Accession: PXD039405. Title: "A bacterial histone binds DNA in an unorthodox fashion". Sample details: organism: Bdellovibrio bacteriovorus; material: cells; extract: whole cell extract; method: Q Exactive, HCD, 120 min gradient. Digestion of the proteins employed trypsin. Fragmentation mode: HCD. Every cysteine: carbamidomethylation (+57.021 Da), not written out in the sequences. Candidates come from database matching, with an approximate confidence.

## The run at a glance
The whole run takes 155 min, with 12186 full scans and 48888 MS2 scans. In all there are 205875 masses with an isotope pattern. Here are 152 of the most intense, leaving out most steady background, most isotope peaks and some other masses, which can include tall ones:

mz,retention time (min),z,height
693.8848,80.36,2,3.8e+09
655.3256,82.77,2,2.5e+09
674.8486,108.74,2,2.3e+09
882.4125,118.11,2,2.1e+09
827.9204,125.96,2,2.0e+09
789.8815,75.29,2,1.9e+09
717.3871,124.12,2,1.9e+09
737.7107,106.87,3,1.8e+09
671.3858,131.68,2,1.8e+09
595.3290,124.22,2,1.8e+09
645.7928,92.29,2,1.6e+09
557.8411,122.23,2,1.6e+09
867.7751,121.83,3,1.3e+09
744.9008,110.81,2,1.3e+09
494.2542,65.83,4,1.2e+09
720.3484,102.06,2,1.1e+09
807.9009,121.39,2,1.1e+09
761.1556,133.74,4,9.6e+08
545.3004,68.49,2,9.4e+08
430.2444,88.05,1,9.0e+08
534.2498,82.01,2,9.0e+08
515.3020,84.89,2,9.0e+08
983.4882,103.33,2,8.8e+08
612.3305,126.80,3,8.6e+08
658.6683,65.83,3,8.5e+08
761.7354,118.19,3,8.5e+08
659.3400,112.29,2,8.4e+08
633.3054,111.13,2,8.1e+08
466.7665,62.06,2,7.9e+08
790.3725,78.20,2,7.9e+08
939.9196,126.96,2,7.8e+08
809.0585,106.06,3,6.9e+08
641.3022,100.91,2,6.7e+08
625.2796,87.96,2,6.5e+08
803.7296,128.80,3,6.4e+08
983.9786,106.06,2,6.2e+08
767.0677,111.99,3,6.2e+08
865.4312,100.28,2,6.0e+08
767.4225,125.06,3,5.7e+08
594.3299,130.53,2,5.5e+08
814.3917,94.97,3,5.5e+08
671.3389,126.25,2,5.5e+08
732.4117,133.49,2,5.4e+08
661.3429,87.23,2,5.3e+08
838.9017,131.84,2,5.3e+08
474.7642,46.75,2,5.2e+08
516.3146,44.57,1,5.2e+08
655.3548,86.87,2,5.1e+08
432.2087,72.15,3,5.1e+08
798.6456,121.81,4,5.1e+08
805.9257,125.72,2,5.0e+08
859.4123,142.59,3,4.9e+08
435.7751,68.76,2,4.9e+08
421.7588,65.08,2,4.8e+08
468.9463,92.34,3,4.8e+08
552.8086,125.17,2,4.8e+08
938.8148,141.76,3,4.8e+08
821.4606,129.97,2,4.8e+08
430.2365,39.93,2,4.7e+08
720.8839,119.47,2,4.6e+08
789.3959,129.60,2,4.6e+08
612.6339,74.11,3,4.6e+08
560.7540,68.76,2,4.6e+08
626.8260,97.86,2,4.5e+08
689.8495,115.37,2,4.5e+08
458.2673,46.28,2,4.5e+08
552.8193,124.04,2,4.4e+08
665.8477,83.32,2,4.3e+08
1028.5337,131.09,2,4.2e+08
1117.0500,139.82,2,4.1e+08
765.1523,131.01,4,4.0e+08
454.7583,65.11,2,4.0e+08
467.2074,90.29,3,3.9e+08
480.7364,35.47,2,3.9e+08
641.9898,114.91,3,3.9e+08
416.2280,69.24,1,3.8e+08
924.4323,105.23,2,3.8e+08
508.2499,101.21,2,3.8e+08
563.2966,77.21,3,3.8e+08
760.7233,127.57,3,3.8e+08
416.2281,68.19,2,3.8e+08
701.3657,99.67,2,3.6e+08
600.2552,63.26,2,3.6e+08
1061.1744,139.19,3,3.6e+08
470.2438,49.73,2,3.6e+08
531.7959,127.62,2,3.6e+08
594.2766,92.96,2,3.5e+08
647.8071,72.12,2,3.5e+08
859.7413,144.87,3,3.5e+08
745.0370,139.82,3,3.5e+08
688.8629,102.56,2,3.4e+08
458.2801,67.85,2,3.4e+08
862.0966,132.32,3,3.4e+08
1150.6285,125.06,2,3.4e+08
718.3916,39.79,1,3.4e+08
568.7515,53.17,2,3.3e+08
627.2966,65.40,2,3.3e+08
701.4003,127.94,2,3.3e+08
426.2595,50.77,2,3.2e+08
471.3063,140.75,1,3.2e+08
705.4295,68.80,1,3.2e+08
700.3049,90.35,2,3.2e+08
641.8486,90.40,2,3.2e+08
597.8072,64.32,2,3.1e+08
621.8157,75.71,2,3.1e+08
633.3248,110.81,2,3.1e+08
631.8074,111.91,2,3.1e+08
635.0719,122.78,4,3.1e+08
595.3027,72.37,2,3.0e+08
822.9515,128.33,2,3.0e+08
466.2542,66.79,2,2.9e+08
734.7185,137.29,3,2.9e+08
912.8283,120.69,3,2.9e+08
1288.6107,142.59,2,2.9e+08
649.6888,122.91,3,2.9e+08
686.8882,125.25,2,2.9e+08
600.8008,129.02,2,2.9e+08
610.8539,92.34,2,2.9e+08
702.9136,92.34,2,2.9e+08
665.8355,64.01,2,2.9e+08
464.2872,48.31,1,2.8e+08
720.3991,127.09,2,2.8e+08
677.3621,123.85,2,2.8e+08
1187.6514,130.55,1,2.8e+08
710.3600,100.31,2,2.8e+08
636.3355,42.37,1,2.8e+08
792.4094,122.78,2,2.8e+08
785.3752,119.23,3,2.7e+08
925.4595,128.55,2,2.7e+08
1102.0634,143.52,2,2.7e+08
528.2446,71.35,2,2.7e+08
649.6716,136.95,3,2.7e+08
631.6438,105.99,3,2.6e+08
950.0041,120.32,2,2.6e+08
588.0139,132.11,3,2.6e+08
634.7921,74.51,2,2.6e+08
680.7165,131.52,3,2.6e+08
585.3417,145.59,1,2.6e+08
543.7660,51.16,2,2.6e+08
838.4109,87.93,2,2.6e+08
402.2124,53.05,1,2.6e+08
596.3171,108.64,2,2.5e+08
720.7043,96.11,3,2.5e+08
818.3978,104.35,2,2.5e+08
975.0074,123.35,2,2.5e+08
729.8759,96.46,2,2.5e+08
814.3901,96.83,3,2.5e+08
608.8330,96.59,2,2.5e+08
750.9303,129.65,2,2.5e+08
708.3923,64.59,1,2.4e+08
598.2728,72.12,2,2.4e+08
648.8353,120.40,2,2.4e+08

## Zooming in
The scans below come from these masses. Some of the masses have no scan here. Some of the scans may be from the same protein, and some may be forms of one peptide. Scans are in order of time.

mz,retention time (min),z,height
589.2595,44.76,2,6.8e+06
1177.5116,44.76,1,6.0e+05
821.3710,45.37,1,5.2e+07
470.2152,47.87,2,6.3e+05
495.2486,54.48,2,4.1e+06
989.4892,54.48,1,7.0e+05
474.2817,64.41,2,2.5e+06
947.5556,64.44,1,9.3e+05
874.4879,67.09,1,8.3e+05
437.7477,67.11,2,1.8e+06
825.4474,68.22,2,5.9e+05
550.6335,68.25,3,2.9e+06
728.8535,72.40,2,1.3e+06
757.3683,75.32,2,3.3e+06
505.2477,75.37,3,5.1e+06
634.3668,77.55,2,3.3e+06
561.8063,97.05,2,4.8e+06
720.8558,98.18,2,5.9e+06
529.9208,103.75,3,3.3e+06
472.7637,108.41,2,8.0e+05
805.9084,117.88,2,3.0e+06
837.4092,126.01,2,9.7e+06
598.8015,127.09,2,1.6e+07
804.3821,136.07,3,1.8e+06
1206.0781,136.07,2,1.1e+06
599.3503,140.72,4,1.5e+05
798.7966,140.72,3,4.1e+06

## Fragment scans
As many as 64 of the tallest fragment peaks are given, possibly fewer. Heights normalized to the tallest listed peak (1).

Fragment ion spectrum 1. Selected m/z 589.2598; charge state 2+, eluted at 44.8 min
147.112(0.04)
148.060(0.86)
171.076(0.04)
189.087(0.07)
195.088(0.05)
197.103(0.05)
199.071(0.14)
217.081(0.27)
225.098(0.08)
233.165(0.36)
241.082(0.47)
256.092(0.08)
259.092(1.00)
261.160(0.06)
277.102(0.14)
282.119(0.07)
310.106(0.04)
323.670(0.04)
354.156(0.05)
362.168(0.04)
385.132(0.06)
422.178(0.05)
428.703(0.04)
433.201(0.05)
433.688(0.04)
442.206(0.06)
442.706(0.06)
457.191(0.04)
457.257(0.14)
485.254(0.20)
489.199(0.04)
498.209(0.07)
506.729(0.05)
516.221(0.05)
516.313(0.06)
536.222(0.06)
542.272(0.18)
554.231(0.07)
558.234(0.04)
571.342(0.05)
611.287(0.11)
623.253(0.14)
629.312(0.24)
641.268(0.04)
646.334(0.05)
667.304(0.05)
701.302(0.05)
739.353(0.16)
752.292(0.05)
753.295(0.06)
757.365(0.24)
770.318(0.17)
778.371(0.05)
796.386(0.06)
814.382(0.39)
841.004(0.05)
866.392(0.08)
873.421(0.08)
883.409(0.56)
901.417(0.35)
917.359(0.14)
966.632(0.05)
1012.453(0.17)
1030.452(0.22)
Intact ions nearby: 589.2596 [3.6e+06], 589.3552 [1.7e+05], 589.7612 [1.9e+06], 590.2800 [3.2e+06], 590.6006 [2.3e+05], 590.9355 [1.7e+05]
Peptide: LFSHGSQGSEE [confident]
Source protein: Putative periplasmic protein cpxP (Bd0880, Q6MPH4)
Peak labels: 148.060 -> y_1+, 277.102 -> y_2+, 917.359 -> y_9+, 261.160 -> b_2+, 485.254 -> b_4+, 542.272 -> b_5+, 629.312 -> b_6+, 757.365 -> b_7+, 814.382 -> b_8+, 901.417 -> b_9+, 1030.452 -> b_10+, 259.092 -> y_2-H2O+, 611.287 -> b_6-H2O+, 739.353 -> b_7-H2O+, 796.386 -> b_8-H2O+, 883.409 -> b_9-H2O+, 442.206 -> b_9-H2O++, 442.706 -> b_9-NH3++, 1012.453 -> b_10-H2O+, 506.729 -> b_10-H2O++, 233.165 -> a_2+, 457.257 -> a_4+, 873.421 -> a_9+, 189.087 -> internal SE-CO, 195.088 -> internal HG, 197.103 -> internal SH-CO, 199.071 -> internal SE-H2O, 217.081 -> internal SE, 225.098 -> internal SH, 282.119 -> internal SHG

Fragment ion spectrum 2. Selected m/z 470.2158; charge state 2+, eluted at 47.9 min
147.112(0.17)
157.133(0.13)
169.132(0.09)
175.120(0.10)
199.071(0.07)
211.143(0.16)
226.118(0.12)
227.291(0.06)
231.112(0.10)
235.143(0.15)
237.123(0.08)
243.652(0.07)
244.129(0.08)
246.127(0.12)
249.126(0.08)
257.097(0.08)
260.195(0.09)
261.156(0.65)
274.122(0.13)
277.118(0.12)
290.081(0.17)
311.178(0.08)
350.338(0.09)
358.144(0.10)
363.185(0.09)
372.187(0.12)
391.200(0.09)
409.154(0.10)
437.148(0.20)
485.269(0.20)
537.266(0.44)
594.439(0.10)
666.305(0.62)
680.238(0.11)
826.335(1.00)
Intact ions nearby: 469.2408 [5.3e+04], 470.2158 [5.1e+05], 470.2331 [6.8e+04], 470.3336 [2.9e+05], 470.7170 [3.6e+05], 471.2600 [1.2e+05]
Peptide: ICEFENK [confident]
Source protein: Ferric uptake regulation protein (fur, Q6MKF0)
Peak labels: 147.112 -> y_1+, 261.156 -> y_2+, 537.266 -> y_4+, 666.305 -> y_5+, 826.335 -> y_6+, 274.122 -> b_2+, 244.129 -> y_2-NH3+, 372.187 -> y_3-H2O+, 246.127 -> a_2+, 277.118 -> internal EF, 290.081 -> internal CE, 437.148 -> internal CEF

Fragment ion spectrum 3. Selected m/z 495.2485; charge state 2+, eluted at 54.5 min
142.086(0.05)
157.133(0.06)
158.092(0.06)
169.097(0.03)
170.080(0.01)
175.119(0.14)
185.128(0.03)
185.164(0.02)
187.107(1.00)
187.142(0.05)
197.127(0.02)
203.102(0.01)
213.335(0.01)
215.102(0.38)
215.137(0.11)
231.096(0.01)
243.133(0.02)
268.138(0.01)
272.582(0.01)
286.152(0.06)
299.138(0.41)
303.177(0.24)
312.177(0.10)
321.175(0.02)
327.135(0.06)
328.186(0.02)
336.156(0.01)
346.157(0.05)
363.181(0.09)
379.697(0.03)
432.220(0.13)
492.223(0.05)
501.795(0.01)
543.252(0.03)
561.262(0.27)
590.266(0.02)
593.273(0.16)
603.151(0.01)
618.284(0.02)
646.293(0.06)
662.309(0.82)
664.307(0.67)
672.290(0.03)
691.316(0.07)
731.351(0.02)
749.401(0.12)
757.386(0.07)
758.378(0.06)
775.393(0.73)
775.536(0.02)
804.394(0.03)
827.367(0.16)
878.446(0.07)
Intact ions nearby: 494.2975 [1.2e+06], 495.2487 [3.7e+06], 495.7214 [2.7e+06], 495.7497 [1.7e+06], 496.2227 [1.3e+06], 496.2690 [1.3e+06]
Peptide: DVLTEEQR [confident]
Source protein: Putative periplasmic protein cpxP (Bd0880, Q6MPH4)
Peak labels: 175.119 -> y_1+, 303.177 -> y_2+, 432.220 -> y_3+, 561.262 -> y_4+, 662.309 -> y_5+, 775.393 -> y_6+, 215.102 -> b_2+, 328.186 -> b_3+, 158.092 -> y_1-NH3+, 286.152 -> y_2-NH3+, 543.252 -> y_4-H2O+, 757.386 -> y_6-H2O+, 187.107 -> a_2+, 187.142 -> internal LT-CO, 197.127 -> internal LT-H2O, 203.102 -> internal TE-CO, 215.137 -> internal LT, 231.096 -> internal TE
Likely co-fragmented peptide: YYATEMGR/2 at m/z 495.72, with 327.135 -> b_2+, 363.181 -> y_3+, 492.223 -> y_4+, 593.273 -> y_5+, 664.307 -> y_6+, 827.367 -> y_7+

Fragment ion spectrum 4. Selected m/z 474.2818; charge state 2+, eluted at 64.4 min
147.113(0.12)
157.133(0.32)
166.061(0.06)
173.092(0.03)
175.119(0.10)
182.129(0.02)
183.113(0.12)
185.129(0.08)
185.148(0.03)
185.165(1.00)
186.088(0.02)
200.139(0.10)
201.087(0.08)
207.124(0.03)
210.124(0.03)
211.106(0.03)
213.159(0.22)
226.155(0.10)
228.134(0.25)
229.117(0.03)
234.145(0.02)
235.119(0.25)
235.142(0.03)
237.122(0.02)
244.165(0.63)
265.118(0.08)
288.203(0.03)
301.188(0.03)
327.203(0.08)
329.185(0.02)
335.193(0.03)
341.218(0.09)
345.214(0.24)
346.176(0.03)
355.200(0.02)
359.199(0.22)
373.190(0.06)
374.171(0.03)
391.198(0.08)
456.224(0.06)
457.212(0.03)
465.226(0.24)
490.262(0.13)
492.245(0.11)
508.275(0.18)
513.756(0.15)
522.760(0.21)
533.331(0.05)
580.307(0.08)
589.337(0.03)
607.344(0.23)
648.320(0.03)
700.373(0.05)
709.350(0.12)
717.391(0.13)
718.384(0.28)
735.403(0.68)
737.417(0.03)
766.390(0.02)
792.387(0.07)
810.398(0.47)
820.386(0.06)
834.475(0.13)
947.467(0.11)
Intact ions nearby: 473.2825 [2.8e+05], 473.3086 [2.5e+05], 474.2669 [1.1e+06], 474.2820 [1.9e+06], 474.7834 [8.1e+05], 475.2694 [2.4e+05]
Peptide: LVQVYTPK [confident]
Source protein: Type I restriction-modification system, S subunit (hsdS, Q6MH62)
Peak labels: 147.113 -> y_1+, 244.165 -> y_2+, 345.214 -> y_3+, 508.275 -> y_4+, 607.344 -> y_5+, 735.403 -> y_6+, 834.475 -> y_7+, 213.159 -> b_2+, 341.218 -> b_3+, 226.155 -> y_2-H2O+, 327.203 -> y_3-H2O+, 490.262 -> y_4-H2O+, 589.337 -> y_5-H2O+, 717.391 -> y_6-H2O+, 359.199 -> y_6-H2O++, 185.165 -> a_2+, 200.139 -> internal VQ-CO, 228.134 -> internal VQ, 237.122 -> internal YT-CO, 265.118 -> internal YT, 391.198 -> internal QVY, 492.245 -> internal QVYT

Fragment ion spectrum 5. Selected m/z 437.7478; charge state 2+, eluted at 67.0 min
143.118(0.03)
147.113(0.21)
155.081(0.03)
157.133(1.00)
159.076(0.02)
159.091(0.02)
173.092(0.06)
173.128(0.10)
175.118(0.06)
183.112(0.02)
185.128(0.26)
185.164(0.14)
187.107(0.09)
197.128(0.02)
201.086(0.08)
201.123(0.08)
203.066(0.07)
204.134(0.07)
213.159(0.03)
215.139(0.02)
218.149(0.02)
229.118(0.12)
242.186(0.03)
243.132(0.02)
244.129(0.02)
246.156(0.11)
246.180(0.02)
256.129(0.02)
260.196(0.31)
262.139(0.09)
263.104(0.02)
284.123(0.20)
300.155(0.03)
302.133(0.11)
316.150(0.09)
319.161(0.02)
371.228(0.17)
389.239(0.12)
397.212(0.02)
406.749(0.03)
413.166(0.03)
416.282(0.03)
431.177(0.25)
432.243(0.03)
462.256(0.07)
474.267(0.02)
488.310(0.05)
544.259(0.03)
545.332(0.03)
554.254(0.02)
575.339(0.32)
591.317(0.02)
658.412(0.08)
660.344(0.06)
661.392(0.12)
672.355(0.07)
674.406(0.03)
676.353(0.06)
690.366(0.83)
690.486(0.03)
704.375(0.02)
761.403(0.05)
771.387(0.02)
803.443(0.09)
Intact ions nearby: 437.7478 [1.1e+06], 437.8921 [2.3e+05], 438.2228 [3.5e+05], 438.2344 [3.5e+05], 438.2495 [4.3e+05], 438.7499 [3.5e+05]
Peptide: ALDSVELK [confident]
Source protein: Type I restriction-modification system, S subunit (hsdS, Q6MH62)
Peak labels: 147.113 -> y_1+, 260.196 -> y_2+, 389.239 -> y_3+, 488.310 -> y_4+, 575.339 -> y_5+, 690.366 -> y_6+, 803.443 -> y_7+, 185.128 -> b_2+, 300.155 -> b_3+, 242.186 -> y_2-H2O+, 371.228 -> y_3-H2O+, 672.355 -> y_6-H2O+, 157.133 -> a_2+, 187.107 -> internal SV, 201.123 -> internal LD-CO, 203.066 -> internal DS, 215.139 -> internal EL-CO, 229.118 -> internal LD, 243.132 -> internal EL, 284.123 -> internal DSV-H2O, 302.133 -> internal DSV, 316.150 -> internal LDS, 431.177 -> internal DSVE

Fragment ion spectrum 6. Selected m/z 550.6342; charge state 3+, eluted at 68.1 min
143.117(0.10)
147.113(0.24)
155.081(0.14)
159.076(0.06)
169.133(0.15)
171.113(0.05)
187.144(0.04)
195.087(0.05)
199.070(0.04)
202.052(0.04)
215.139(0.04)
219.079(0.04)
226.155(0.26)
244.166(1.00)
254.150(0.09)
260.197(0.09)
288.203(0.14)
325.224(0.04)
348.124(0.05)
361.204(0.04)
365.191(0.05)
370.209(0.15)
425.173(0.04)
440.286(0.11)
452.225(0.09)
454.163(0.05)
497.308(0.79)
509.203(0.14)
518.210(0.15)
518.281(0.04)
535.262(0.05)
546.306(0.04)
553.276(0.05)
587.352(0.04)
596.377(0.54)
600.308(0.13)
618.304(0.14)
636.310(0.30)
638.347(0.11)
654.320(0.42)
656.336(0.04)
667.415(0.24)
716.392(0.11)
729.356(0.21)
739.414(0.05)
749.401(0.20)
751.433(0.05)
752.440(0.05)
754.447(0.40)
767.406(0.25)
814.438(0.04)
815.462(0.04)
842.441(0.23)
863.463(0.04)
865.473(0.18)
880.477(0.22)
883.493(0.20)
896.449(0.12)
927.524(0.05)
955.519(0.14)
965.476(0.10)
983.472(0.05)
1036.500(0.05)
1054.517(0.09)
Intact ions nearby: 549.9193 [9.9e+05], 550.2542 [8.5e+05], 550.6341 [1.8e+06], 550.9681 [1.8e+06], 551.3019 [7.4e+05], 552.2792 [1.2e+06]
Peptide: GIGHSTTIESAVGPVPK [confident]
Source protein: Type I restriction-modification system, S subunit (hsdS, Q6MH62)
Peak labels: 147.113 -> y_1+, 244.166 -> y_2+, 440.286 -> y_4+, 497.308 -> y_5+, 596.377 -> y_6+, 667.415 -> y_7+, 754.447 -> y_8+, 883.493 -> y_9+, 171.113 -> b_2+, 365.191 -> b_4+, 452.225 -> b_5+, 553.276 -> b_6+, 654.320 -> b_7+, 767.406 -> b_8+, 896.449 -> b_9+, 983.472 -> b_10+, 1054.517 -> b_11+, 226.155 -> y_2-H2O+, 325.224 -> y_3-H2O+, 865.473 -> y_9-H2O+, 535.262 -> b_6-H2O+, 636.310 -> b_7-H2O+, 749.401 -> b_8-H2O+, 965.476 -> b_10-H2O+, 1036.500 -> b_11-H2O+, 143.117 -> a_2+, 739.414 -> a_8+, 155.081 -> internal GP, 159.076 -> internal SA, 187.144 -> internal TI-CO, 195.087 -> internal GH, 215.139 -> internal TI, 254.150 -> internal VGP
Likely co-fragmented peptide: AM[Oxidation]ELYNTLK/2 at m/z 549.78, with 219.079 -> b_2+, 260.197 -> y_2+, 348.124 -> b_3+, 638.347 -> y_5+, 751.433 -> y_6+, 880.477 -> y_7+

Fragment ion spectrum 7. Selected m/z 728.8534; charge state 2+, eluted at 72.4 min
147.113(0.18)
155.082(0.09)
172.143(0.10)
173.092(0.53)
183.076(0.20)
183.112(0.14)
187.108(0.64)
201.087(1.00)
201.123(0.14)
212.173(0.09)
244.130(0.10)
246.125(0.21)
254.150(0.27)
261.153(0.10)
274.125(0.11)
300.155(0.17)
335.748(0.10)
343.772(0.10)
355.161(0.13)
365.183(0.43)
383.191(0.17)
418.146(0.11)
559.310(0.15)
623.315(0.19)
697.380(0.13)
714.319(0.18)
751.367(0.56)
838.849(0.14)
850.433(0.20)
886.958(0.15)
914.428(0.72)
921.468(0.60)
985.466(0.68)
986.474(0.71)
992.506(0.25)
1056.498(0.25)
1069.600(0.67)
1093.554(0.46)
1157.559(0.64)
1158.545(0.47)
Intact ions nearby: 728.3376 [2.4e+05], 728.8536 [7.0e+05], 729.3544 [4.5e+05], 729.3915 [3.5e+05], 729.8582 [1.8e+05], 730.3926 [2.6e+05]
Peptide: EAVTAAYQSM[Oxidation]LEK [confident]
Source protein: Putative periplasmic protein cpxP (Bd0880, Q6MPH4)
Peak labels: 147.113 -> y_1+, 751.367 -> y_6+, 914.428 -> y_7+, 985.466 -> y_8+, 1056.498 -> y_9+, 1157.559 -> y_10+, 201.087 -> b_2+, 300.155 -> b_3+, 559.310 -> y_5-CH4SO+, 850.433 -> y_7-CH4SO+, 921.468 -> y_8-CH4SO+, 992.506 -> y_9-CH4SO+, 1093.554 -> y_10-CH4SO+, 183.076 -> b_2-H2O+, 383.191 -> b_4-H2O+, 173.092 -> a_2+, 183.112 -> internal VT-H2O, 201.123 -> internal VT, 244.130 -> internal TAA, 986.474 -> y_8+ isotope

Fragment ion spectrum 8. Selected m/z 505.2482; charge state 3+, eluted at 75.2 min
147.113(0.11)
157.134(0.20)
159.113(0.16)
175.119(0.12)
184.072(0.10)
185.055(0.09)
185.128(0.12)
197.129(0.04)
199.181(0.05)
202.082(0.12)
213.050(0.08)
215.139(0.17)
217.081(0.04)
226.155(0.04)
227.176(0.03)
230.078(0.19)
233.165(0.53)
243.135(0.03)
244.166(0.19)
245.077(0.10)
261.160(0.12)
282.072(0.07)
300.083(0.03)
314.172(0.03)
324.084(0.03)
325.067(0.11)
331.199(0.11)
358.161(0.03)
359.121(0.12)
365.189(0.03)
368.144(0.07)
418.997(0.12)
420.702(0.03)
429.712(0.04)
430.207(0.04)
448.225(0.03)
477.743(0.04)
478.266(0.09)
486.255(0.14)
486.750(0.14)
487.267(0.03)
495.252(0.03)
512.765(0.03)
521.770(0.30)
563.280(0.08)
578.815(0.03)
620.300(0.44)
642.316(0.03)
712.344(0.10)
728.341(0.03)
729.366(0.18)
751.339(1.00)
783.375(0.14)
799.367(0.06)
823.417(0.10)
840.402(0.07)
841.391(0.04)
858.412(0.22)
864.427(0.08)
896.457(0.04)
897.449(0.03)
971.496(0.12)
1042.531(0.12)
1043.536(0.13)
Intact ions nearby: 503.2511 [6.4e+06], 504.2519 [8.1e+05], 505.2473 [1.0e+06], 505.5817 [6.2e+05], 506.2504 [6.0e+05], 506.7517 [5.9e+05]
Peptide: NDEIALENHFSPK [confident]
Source protein: Putative periplasmic protein cpxP (Bd0880, Q6MPH4)
Peak labels: 147.113 -> y_1+, 244.166 -> y_2+, 331.199 -> y_3+, 478.266 -> y_4+, 729.366 -> y_6+, 365.189 -> y_6++, 858.412 -> y_7+, 429.712 -> y_7++, 971.496 -> y_8+, 486.255 -> y_8++, 1042.531 -> y_9+, 521.770 -> y_9++, 230.078 -> b_2+, 359.121 -> b_3+, 226.155 -> y_2-H2O+, 314.172 -> y_3-NH3+, 712.344 -> y_6-NH3+, 840.402 -> y_7-H2O+, 841.391 -> y_7-NH3+, 420.702 -> y_7-H2O++, 477.743 -> y_8-NH3++, 512.765 -> y_9-H2O++, 213.050 -> b_2-NH3+, 202.082 -> a_2+, 358.161 -> internal DEI, 1043.536 -> y_9+ isotope

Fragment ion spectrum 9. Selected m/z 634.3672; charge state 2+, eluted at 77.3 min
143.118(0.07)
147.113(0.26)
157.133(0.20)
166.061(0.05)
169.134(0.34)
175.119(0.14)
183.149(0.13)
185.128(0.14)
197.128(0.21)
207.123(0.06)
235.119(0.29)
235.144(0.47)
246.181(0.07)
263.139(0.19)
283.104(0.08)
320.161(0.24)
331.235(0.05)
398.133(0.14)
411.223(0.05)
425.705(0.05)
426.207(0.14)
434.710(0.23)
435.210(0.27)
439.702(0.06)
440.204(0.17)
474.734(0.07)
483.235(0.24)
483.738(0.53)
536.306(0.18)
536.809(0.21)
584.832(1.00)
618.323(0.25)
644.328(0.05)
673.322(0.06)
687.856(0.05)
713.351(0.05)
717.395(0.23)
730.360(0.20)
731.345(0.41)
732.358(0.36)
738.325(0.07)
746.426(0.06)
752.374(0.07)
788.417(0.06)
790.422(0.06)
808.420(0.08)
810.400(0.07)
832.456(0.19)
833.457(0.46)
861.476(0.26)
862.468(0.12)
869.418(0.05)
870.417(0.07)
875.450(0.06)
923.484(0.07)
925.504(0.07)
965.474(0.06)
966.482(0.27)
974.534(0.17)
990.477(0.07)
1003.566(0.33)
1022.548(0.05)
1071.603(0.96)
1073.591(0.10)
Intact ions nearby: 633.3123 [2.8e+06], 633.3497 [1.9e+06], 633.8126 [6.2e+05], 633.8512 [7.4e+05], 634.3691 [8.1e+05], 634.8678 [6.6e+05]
Peptide: VPPLAEQSSIVK [confident]
Source protein: Type I restriction-modification system, S subunit (hsdS, Q6MH62)
Peak labels: 147.113 -> y_1+, 246.181 -> y_2+, 790.422 -> y_7+, 861.476 -> y_8+, 1071.603 -> y_10+, 536.306 -> y_10++, 584.832 -> y_11++, 197.128 -> b_2+, 1022.548 -> b_10+, 717.395 -> b_7-H2O+, 169.134 -> a_2+, 411.223 -> internal PLAE, 536.809 -> y_10++ isotope

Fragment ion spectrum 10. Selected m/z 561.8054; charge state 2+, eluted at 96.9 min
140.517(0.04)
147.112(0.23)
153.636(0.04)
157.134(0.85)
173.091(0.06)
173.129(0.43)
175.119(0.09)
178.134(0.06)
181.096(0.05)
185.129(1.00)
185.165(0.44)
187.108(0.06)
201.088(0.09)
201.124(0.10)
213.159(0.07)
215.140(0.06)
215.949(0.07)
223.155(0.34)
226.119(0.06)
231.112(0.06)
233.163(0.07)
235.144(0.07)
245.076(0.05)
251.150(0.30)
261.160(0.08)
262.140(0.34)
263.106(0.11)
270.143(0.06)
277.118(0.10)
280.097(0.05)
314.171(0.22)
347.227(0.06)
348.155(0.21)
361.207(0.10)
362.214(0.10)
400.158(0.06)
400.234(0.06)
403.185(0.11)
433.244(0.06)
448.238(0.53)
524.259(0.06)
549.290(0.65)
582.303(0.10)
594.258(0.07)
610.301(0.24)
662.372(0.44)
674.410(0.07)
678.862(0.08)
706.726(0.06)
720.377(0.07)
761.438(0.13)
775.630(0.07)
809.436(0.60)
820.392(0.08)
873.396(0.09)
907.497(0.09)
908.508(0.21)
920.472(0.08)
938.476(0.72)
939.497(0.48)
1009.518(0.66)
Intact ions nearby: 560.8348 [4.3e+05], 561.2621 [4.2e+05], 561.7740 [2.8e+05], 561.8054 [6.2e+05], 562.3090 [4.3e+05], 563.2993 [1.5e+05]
Peptide: IAEFLTSVDK [confident]
Source protein: Type I restriction-modification system, S subunit (hsdS, Q6MH62)
Peak labels: 147.112 -> y_1+, 262.140 -> y_2+, 361.207 -> y_3+, 448.238 -> y_4+, 549.290 -> y_5+, 662.372 -> y_6+, 809.436 -> y_7+, 938.476 -> y_8+, 1009.518 -> y_9+, 185.129 -> b_2+, 314.171 -> b_3+, 920.472 -> y_8-H2O+, 157.134 -> a_2+, 173.091 -> internal AE-CO, 187.108 -> internal SV, 201.088 -> internal AE, 215.140 -> internal LT, 233.163 -> internal FL-CO, 261.160 -> internal FL, 277.118 -> internal EF, 348.155 -> internal AEF

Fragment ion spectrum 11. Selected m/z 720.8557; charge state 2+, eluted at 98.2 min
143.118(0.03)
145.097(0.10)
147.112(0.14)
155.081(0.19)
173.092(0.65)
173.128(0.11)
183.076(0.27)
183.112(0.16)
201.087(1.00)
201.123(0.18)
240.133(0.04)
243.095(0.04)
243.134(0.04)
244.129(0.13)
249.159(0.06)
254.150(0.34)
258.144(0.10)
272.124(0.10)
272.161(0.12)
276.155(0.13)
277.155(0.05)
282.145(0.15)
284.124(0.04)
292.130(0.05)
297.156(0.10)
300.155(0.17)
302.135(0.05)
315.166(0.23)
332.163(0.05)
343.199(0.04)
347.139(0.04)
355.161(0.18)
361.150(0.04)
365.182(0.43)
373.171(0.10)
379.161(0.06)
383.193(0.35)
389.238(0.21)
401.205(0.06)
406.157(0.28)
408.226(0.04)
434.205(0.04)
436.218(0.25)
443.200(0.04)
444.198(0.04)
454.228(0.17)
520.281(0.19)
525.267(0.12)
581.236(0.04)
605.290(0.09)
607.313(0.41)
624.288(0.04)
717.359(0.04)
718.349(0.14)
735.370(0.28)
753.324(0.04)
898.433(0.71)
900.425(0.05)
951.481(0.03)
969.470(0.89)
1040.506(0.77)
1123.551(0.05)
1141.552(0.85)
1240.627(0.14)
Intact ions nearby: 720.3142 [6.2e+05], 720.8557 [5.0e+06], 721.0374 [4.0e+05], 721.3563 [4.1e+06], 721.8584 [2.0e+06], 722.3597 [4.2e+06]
Relative to scan 7, the neutral mass is about 16.00 Da lighter. Recurring here: scan 7's b_2+, b_3+ and y_1+. Shifted by that mass: that scan's y_6+ to 735.370, y_7+ to 898.433, y_8+ to 969.470, y_9+ to 1040.506, y_10+ to 1141.552.
Peptide: EAVTAAYQSMLEK [confident]
Source protein: Putative periplasmic protein cpxP (Bd0880, Q6MPH4)
Peak labels: 147.112 -> y_1+, 276.155 -> y_2+, 389.238 -> y_3+, 520.281 -> y_4+, 607.313 -> y_5+, 735.370 -> y_6+, 898.433 -> y_7+, 969.470 -> y_8+, 1040.506 -> y_9+, 1141.552 -> y_10+, 1240.627 -> y_11+, 201.087 -> b_2+, 300.155 -> b_3+, 401.205 -> b_4+, 258.144 -> y_2-H2O+, 717.359 -> y_6-H2O+, 718.349 -> y_6-NH3+, 1123.551 -> y_10-H2O+, 183.076 -> b_2-H2O+, 282.145 -> b_3-H2O+, 383.193 -> b_4-H2O+, 454.228 -> b_5-H2O+, 525.267 -> b_6-H2O+, 173.092 -> a_2+, 272.161 -> a_3+, 173.128 -> internal VT-CO, 183.112 -> internal VT-H2O, 201.123 -> internal VT, 243.134 -> internal LE, 244.129 -> internal TAA, 292.130 -> internal YQ, 332.163 -> internal SML, 343.199 -> internal AVTA, 347.139 -> internal QSM, 361.150 -> internal YQS-H2O, 379.161 -> internal YQS, 434.205 -> internal AAYQ

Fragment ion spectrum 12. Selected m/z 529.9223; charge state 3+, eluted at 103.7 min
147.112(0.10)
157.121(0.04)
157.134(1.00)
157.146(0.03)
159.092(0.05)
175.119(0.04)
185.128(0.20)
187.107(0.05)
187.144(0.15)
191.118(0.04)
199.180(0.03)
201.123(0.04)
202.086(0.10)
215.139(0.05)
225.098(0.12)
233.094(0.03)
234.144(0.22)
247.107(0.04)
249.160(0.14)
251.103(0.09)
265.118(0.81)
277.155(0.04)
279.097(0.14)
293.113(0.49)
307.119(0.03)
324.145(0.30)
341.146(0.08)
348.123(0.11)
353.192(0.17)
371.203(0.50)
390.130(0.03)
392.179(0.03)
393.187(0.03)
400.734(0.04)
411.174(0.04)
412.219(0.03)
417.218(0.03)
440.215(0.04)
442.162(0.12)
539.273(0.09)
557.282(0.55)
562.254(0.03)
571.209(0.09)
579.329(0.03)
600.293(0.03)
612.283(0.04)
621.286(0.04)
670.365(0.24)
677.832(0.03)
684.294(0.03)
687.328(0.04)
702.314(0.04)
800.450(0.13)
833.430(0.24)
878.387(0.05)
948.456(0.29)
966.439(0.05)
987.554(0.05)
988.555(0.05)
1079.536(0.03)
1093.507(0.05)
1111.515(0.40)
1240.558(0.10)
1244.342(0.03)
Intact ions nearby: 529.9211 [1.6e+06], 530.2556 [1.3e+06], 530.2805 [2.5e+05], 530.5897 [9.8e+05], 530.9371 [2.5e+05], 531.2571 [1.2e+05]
Peptide: ALYEYDYIWHSK [confident]
Source protein: PilZ domain-containing protein (Bd3100, Q6MIQ1)
Peak labels: 147.112 -> y_1+, 234.144 -> y_2+, 371.203 -> y_3+, 557.282 -> y_4+, 670.365 -> y_5+, 833.430 -> y_6+, 417.218 -> y_6++, 948.456 -> y_7+, 1111.515 -> y_8+, 1240.558 -> y_9+, 702.314 -> y_10++, 185.128 -> b_2+, 353.192 -> y_3-H2O+, 539.273 -> y_4-H2O+, 1093.507 -> y_8-H2O+, 157.134 -> a_2+, 225.098 -> internal HS, 249.160 -> internal LY-CO, 251.103 -> internal YD-CO, 265.118 -> internal YE-CO, 277.155 -> internal LY, 279.097 -> internal YD, 293.113 -> internal YE, 324.145 -> internal WH, 392.179 -> internal DYI, 411.174 -> internal WHS, 442.162 -> internal YDY, 600.293 -> internal YIWH, 159.092 -> immonium W

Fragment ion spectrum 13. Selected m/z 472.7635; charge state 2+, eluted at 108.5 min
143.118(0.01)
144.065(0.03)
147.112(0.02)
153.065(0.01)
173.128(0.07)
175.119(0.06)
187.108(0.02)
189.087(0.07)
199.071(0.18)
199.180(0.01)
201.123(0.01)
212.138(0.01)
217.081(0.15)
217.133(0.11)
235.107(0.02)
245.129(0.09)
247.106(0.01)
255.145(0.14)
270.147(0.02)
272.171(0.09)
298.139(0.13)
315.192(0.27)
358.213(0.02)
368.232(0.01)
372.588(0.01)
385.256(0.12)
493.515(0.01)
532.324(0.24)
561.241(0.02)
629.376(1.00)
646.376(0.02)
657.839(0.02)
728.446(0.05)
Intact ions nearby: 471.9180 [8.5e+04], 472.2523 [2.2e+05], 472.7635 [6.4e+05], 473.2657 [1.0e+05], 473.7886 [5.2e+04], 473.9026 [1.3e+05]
Peptide: DTVPFLPR [confident]
Source protein: Ferric uptake regulation protein (fur, Q6MKF0)
Peak labels: 175.119 -> y_1+, 272.171 -> y_2+, 385.256 -> y_3+, 532.324 -> y_4+, 629.376 -> y_5+, 315.192 -> y_5++, 728.446 -> y_6+, 217.081 -> b_2+, 255.145 -> y_2-NH3+, 368.232 -> y_3-NH3+, 199.071 -> b_2-H2O+, 298.139 -> b_3-H2O+, 189.087 -> a_2+, 173.128 -> internal TV-CO, 201.123 -> internal TV, 217.133 -> internal PF-CO, 245.129 -> internal PF, 358.213 -> internal PFL

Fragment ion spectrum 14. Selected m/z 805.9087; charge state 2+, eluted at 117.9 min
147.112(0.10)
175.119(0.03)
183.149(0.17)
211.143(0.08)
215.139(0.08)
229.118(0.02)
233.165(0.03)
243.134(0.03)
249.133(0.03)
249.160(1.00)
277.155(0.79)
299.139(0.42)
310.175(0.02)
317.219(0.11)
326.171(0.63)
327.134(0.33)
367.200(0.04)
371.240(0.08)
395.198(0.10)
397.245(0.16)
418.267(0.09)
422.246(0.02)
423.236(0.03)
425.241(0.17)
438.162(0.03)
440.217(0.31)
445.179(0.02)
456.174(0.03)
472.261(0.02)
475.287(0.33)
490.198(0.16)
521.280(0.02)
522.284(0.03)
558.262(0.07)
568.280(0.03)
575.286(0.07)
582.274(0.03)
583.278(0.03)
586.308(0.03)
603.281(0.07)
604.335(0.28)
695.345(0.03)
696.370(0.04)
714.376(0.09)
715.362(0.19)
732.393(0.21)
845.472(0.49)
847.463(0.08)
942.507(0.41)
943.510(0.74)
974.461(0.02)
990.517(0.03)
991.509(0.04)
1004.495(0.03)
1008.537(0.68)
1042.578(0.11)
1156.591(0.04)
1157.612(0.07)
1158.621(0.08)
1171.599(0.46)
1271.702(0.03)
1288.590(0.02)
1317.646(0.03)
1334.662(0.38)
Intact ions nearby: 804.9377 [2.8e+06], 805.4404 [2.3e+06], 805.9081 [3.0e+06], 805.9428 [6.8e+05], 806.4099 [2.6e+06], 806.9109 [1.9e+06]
Peptide: YLYYYLQEGTGLK [confident]
Source protein: Type I restriction-modification system, S subunit (hsdS, Q6MH62)
Peak labels: 147.112 -> y_1+, 317.219 -> y_3+, 418.267 -> y_4+, 475.287 -> y_5+, 604.335 -> y_6+, 732.393 -> y_7+, 845.472 -> y_8+, 423.236 -> y_8++, 1008.537 -> y_9+, 1171.599 -> y_10+, 586.308 -> y_10++, 1334.662 -> y_11+, 277.155 -> b_2+, 440.217 -> b_3+, 603.281 -> b_4+, 714.376 -> y_7-H2O+, 715.362 -> y_7-NH3+, 990.517 -> y_9-H2O+, 991.509 -> y_9-NH3+, 1317.646 -> y_11-NH3+, 249.160 -> a_2+, 575.286 -> a_4+, 299.139 -> internal YY-CO, 327.134 -> internal YY, 490.198 -> internal YYY, 568.280 -> internal YYLQ

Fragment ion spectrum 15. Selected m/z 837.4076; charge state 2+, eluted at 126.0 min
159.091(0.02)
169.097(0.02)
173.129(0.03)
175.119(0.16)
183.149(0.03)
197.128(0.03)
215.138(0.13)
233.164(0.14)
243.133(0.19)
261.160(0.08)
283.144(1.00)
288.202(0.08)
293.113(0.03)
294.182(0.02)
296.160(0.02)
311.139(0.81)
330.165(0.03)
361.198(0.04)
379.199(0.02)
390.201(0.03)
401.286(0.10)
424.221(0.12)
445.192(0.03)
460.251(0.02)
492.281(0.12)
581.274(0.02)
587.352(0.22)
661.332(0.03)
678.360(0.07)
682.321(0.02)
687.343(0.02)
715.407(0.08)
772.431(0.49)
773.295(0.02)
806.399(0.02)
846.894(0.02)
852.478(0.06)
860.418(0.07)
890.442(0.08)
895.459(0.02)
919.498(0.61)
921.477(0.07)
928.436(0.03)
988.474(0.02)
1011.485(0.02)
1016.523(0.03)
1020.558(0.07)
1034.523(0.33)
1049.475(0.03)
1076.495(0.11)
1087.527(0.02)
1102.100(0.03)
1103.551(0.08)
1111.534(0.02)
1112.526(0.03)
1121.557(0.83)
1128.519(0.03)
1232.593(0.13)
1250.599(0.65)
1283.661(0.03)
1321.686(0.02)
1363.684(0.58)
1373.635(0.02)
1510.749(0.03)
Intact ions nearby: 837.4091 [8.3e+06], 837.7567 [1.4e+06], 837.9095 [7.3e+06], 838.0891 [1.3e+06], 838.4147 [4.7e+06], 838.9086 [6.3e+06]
Peptide: YFLESDFGQGEILR [probable]
Source protein: Type I restriction-modification system, S subunit (hsdS, Q6MH62)
Peak labels: 175.119 -> y_1+, 288.202 -> y_2+, 401.286 -> y_3+, 587.352 -> y_5+, 715.407 -> y_6+, 772.431 -> y_7+, 919.498 -> y_8+, 460.251 -> y_8++, 1034.523 -> y_9+, 1121.557 -> y_10+, 1250.599 -> y_11+, 1363.684 -> y_12+, 1510.749 -> y_13+, 311.139 -> b_2+, 424.221 -> b_3+, 1016.523 -> y_9-H2O+, 1103.551 -> y_10-H2O+, 1232.593 -> y_11-H2O+, 283.144 -> a_2+, 215.138 -> internal LE-CO, 233.164 -> internal FL-CO, 243.133 -> internal LE, 261.160 -> internal FL, 330.165 -> internal LES, 390.201 -> internal FLE, 445.192 -> internal LESD

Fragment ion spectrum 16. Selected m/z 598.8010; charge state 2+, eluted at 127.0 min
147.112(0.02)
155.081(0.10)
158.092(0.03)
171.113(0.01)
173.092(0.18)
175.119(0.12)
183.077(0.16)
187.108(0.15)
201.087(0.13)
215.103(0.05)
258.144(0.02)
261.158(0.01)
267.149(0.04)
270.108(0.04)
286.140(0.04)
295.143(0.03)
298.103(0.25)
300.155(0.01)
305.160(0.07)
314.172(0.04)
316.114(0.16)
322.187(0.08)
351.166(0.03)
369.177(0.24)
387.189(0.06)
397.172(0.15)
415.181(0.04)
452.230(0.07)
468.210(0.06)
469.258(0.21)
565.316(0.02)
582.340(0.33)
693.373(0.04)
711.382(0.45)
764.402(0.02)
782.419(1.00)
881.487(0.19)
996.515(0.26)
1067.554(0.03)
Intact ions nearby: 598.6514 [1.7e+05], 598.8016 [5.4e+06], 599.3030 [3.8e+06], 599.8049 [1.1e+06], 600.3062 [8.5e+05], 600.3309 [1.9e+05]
Peptide: EADVAEIFFR [confident]
Source protein: PilZ domain-containing protein (Bd3100, Q6MIQ1)
Peak labels: 175.119 -> y_1+, 322.187 -> y_2+, 469.258 -> y_3+, 582.340 -> y_4+, 711.382 -> y_5+, 782.419 -> y_6+, 881.487 -> y_7+, 996.515 -> y_8+, 1067.554 -> y_9+, 201.087 -> b_2+, 316.114 -> b_3+, 415.181 -> b_4+, 158.092 -> y_1-NH3+, 305.160 -> y_2-NH3+, 452.230 -> y_3-NH3+, 565.316 -> y_4-NH3+, 693.373 -> y_5-H2O+, 764.402 -> y_6-H2O+, 183.077 -> b_2-H2O+, 298.103 -> b_3-H2O+, 397.172 -> b_4-H2O+, 468.210 -> b_5-H2O+, 173.092 -> a_2+, 387.189 -> a_4+, 171.113 -> internal VA, 187.108 -> internal DV-CO, 215.103 -> internal DV, 261.158 -> internal IF, 267.149 -> internal FF-CO, 286.140 -> internal ADV, 295.143 -> internal FF, 300.155 -> internal VAE, 314.172 -> internal AEI

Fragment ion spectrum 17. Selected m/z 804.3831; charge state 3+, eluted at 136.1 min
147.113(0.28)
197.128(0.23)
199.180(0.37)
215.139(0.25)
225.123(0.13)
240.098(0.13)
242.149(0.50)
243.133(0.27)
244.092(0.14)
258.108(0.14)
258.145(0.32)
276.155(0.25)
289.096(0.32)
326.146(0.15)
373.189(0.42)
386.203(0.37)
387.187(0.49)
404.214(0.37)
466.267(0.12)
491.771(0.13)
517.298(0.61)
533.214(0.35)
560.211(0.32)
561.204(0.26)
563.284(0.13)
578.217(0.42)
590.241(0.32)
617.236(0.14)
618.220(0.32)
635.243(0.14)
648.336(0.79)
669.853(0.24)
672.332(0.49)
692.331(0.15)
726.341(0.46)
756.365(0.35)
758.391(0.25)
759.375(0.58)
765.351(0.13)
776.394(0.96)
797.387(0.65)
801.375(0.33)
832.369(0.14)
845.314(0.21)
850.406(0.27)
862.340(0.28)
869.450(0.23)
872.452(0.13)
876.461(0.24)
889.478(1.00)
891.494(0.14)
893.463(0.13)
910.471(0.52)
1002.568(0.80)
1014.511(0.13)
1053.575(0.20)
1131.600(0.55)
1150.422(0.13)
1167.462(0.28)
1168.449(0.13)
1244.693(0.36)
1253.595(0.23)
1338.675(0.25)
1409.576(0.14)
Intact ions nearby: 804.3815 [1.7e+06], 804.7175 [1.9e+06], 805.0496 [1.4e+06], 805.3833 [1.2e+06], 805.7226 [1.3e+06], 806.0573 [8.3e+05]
Peptide: EGNNYGPFCQLELIQMLQEK [confident]
Source protein: PilZ domain-containing protein (Bd3100, Q6MIQ1)
Peak labels: 147.113 -> y_1+, 276.155 -> y_2+, 404.214 -> y_3+, 517.298 -> y_4+, 648.336 -> y_5+, 776.394 -> y_6+, 889.478 -> y_7+, 1002.568 -> y_8+, 1131.600 -> y_9+, 1244.693 -> y_10+, 578.217 -> b_5+, 635.243 -> b_6+, 1167.462 -> b_10+, 1409.576 -> b_12+, 258.145 -> y_2-H2O+, 386.203 -> y_3-H2O+, 387.187 -> y_3-NH3+, 758.391 -> y_6-H2O+, 759.375 -> y_6-NH3+, 872.452 -> y_7-NH3+, 560.211 -> b_5-H2O+, 617.236 -> b_6-H2O+, 618.220 -> b_6-NH3+, 862.340 -> b_8-NH3+, 1150.422 -> b_10-NH3+, 215.139 -> internal LE-CO, 225.123 -> internal LE-H2O, 240.098 -> internal QE-H2O, 242.149 -> internal QL, 243.133 -> internal LE, 258.108 -> internal QE, 289.096 -> internal CQ, 373.189 -> internal IQM, 533.214 -> internal PFCQ

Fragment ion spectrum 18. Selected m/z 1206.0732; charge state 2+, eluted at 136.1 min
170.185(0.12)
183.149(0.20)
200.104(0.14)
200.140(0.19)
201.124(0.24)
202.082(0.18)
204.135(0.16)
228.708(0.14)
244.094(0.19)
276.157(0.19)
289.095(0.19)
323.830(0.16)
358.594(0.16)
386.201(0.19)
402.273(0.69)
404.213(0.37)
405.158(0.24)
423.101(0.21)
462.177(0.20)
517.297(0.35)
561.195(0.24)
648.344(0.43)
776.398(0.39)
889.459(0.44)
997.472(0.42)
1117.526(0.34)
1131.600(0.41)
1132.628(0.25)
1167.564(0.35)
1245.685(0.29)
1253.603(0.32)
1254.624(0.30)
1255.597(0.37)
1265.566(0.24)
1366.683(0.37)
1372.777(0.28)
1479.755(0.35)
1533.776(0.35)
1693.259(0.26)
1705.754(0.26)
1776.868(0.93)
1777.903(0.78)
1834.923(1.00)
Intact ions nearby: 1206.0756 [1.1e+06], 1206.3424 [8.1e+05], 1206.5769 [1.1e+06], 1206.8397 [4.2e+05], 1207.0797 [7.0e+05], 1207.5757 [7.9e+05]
Same neutral mass as scan 17, at another charge and at about the same time. Recurring here: scan 17's y_2+, y_3+, y_4+, y_5+, y_6+ and y_9+.
Peptide: EGNNYGPFCQLELIQMLQEK [probable]
Source protein: PilZ domain-containing protein (Bd3100, Q6MIQ1)
Peak labels: 276.157 -> y_2+, 404.213 -> y_3+, 517.297 -> y_4+, 648.344 -> y_5+, 776.398 -> y_6+, 1131.600 -> y_9+, 1372.777 -> y_11+, 1776.868 -> y_14+, 386.201 -> y_3-H2O+, 561.195 -> b_5-NH3+, 405.158 -> internal PFC, 462.177 -> internal GPFC

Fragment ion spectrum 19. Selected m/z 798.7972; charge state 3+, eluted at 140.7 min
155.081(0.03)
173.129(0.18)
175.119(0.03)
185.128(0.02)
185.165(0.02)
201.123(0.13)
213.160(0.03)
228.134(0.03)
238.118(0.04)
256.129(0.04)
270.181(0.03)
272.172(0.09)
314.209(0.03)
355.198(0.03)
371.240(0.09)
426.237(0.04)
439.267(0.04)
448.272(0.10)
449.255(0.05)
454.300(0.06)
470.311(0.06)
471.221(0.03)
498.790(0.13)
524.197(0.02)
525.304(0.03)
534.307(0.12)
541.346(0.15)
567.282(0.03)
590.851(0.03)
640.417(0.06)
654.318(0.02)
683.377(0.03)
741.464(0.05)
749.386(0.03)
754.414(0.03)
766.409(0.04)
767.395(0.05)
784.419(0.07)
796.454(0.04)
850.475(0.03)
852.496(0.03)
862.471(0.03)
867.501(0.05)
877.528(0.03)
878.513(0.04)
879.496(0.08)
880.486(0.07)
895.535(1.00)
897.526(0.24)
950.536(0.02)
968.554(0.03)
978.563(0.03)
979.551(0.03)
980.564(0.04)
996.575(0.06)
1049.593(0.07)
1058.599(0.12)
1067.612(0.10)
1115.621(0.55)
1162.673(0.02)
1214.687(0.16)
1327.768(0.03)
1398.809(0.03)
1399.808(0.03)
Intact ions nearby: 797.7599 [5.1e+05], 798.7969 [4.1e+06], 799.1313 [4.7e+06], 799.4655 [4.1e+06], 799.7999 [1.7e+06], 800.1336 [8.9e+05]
Peptide: TVLNGGELLVALVGYPGTVAVVPR [confident]
Source protein: Type I restriction-modification system, S subunit (hsdS, Q6MH62)
Peak labels: 175.119 -> y_1+, 272.172 -> y_2+, 371.240 -> y_3+, 470.311 -> y_4+, 541.346 -> y_5+, 640.417 -> y_6+, 741.464 -> y_7+, 895.535 -> y_9+, 448.272 -> y_9++, 1058.599 -> y_10+, 1115.621 -> y_11+, 1214.687 -> y_12+, 1327.768 -> y_13+, 1398.809 -> y_14+, 201.123 -> b_2+, 314.209 -> b_3+, 784.419 -> b_8+, 996.575 -> b_10+, 1067.612 -> b_11+, 877.528 -> y_9-H2O+, 878.513 -> y_9-NH3+, 439.267 -> y_9-H2O++, 766.409 -> b_8-H2O+, 767.395 -> b_8-NH3+, 879.496 -> b_9-H2O+, 880.486 -> b_9-NH3+, 978.563 -> b_10-H2O+, 979.551 -> b_10-NH3+, 1049.593 -> b_11-H2O+, 1162.673 -> b_12-H2O+, 173.129 -> a_2+, 155.081 -> internal PG, 185.128 -> internal AL, 185.165 -> internal VL-CO, 213.160 -> internal VL, 228.134 -> internal LN, 238.118 -> internal PGT-H2O, 256.129 -> internal PGT, 270.181 -> internal LVG, 355.198 -> internal PGTV, 426.237 -> internal PGTVA, 525.304 -> internal PGTVAV, 1399.808 -> y_14+ isotope

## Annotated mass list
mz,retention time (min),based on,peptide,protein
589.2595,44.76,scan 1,LFSHGSQGSEE,Putative periplasmic protein cpxP (Q6MPH4)
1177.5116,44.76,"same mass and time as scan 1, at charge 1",LFSHGSQGSEE,Putative periplasmic protein cpxP (Q6MPH4)
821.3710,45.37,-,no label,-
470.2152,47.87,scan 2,ICEFENK,fur
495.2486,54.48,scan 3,DVLTEEQR,Putative periplasmic protein cpxP (Q6MPH4)
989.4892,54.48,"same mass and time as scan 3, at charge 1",DVLTEEQR,Putative periplasmic protein cpxP (Q6MPH4)
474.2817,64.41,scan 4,LVQVYTPK,hsdS
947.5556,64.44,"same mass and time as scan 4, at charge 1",LVQVYTPK,hsdS
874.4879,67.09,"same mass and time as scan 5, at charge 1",ALDSVELK,hsdS
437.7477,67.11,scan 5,ALDSVELK,hsdS
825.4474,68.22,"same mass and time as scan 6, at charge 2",GIGHSTTIESAVGPVPK,hsdS
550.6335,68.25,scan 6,GIGHSTTIESAVGPVPK,hsdS
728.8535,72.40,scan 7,EAVTAAYQSM[Oxidation]LEK,Putative periplasmic protein cpxP (Q6MPH4)
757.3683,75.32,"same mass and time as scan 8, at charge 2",NDEIALENHFSPK,Putative periplasmic protein cpxP (Q6MPH4)
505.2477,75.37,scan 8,NDEIALENHFSPK,Putative periplasmic protein cpxP (Q6MPH4)
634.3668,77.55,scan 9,VPPLAEQSSIVK,hsdS
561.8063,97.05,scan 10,IAEFLTSVDK,hsdS
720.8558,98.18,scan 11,EAVTAAYQSMLEK,Putative periplasmic protein cpxP (Q6MPH4)
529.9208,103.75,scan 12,ALYEYDYIWHSK,PilZ domain-containing protein (Q6MIQ1)
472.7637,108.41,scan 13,DTVPFLPR,fur
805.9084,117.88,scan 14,YLYYYLQEGTGLK,hsdS
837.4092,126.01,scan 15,YFLESDFGQGEILR,hsdS
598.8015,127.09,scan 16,EADVAEIFFR,PilZ domain-containing protein (Q6MIQ1)
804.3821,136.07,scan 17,EGNNYGPFCQLELIQMLQEK,PilZ domain-containing protein (Q6MIQ1)
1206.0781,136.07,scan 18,EGNNYGPFCQLELIQMLQEK,PilZ domain-containing protein (Q6MIQ1)
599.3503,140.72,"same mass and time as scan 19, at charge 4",TVLNGGELLVALVGYPGTVAVVPR,hsdS
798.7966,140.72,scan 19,TVLNGGELLVALVGYPGTVAVVPR,hsdS

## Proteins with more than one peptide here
- Scans 1, 3, 7, 8 and 11: 4 peptides of Putative periplasmic protein cpxP (Bd0880, Q6MPH4). These scans cover residues 32-44, 95-107, 124-131 and 134-144 of its 144 residues.
- Scans 2 and 13: 2 peptides of Ferric uptake regulation protein (fur, Q6MKF0). These scans cover residues 4-11 and 123-129 of its 165 residues.
- Scans 4, 5, 6, 9, 10, 14, 15 and 19: 8 peptides of Type I restriction-modification system, S subunit (hsdS, Q6MH62). These scans cover residues 70-93, 120-133, 150-157, 164-173, 200-216, 329-341 and 367-386 of its 417 residues.
- Scans 12, 16, 17 and 18: 3 peptides of PilZ domain-containing protein (Bd3100, Q6MIQ1). These scans cover residues 101-132 and 158-167 of its 275 residues.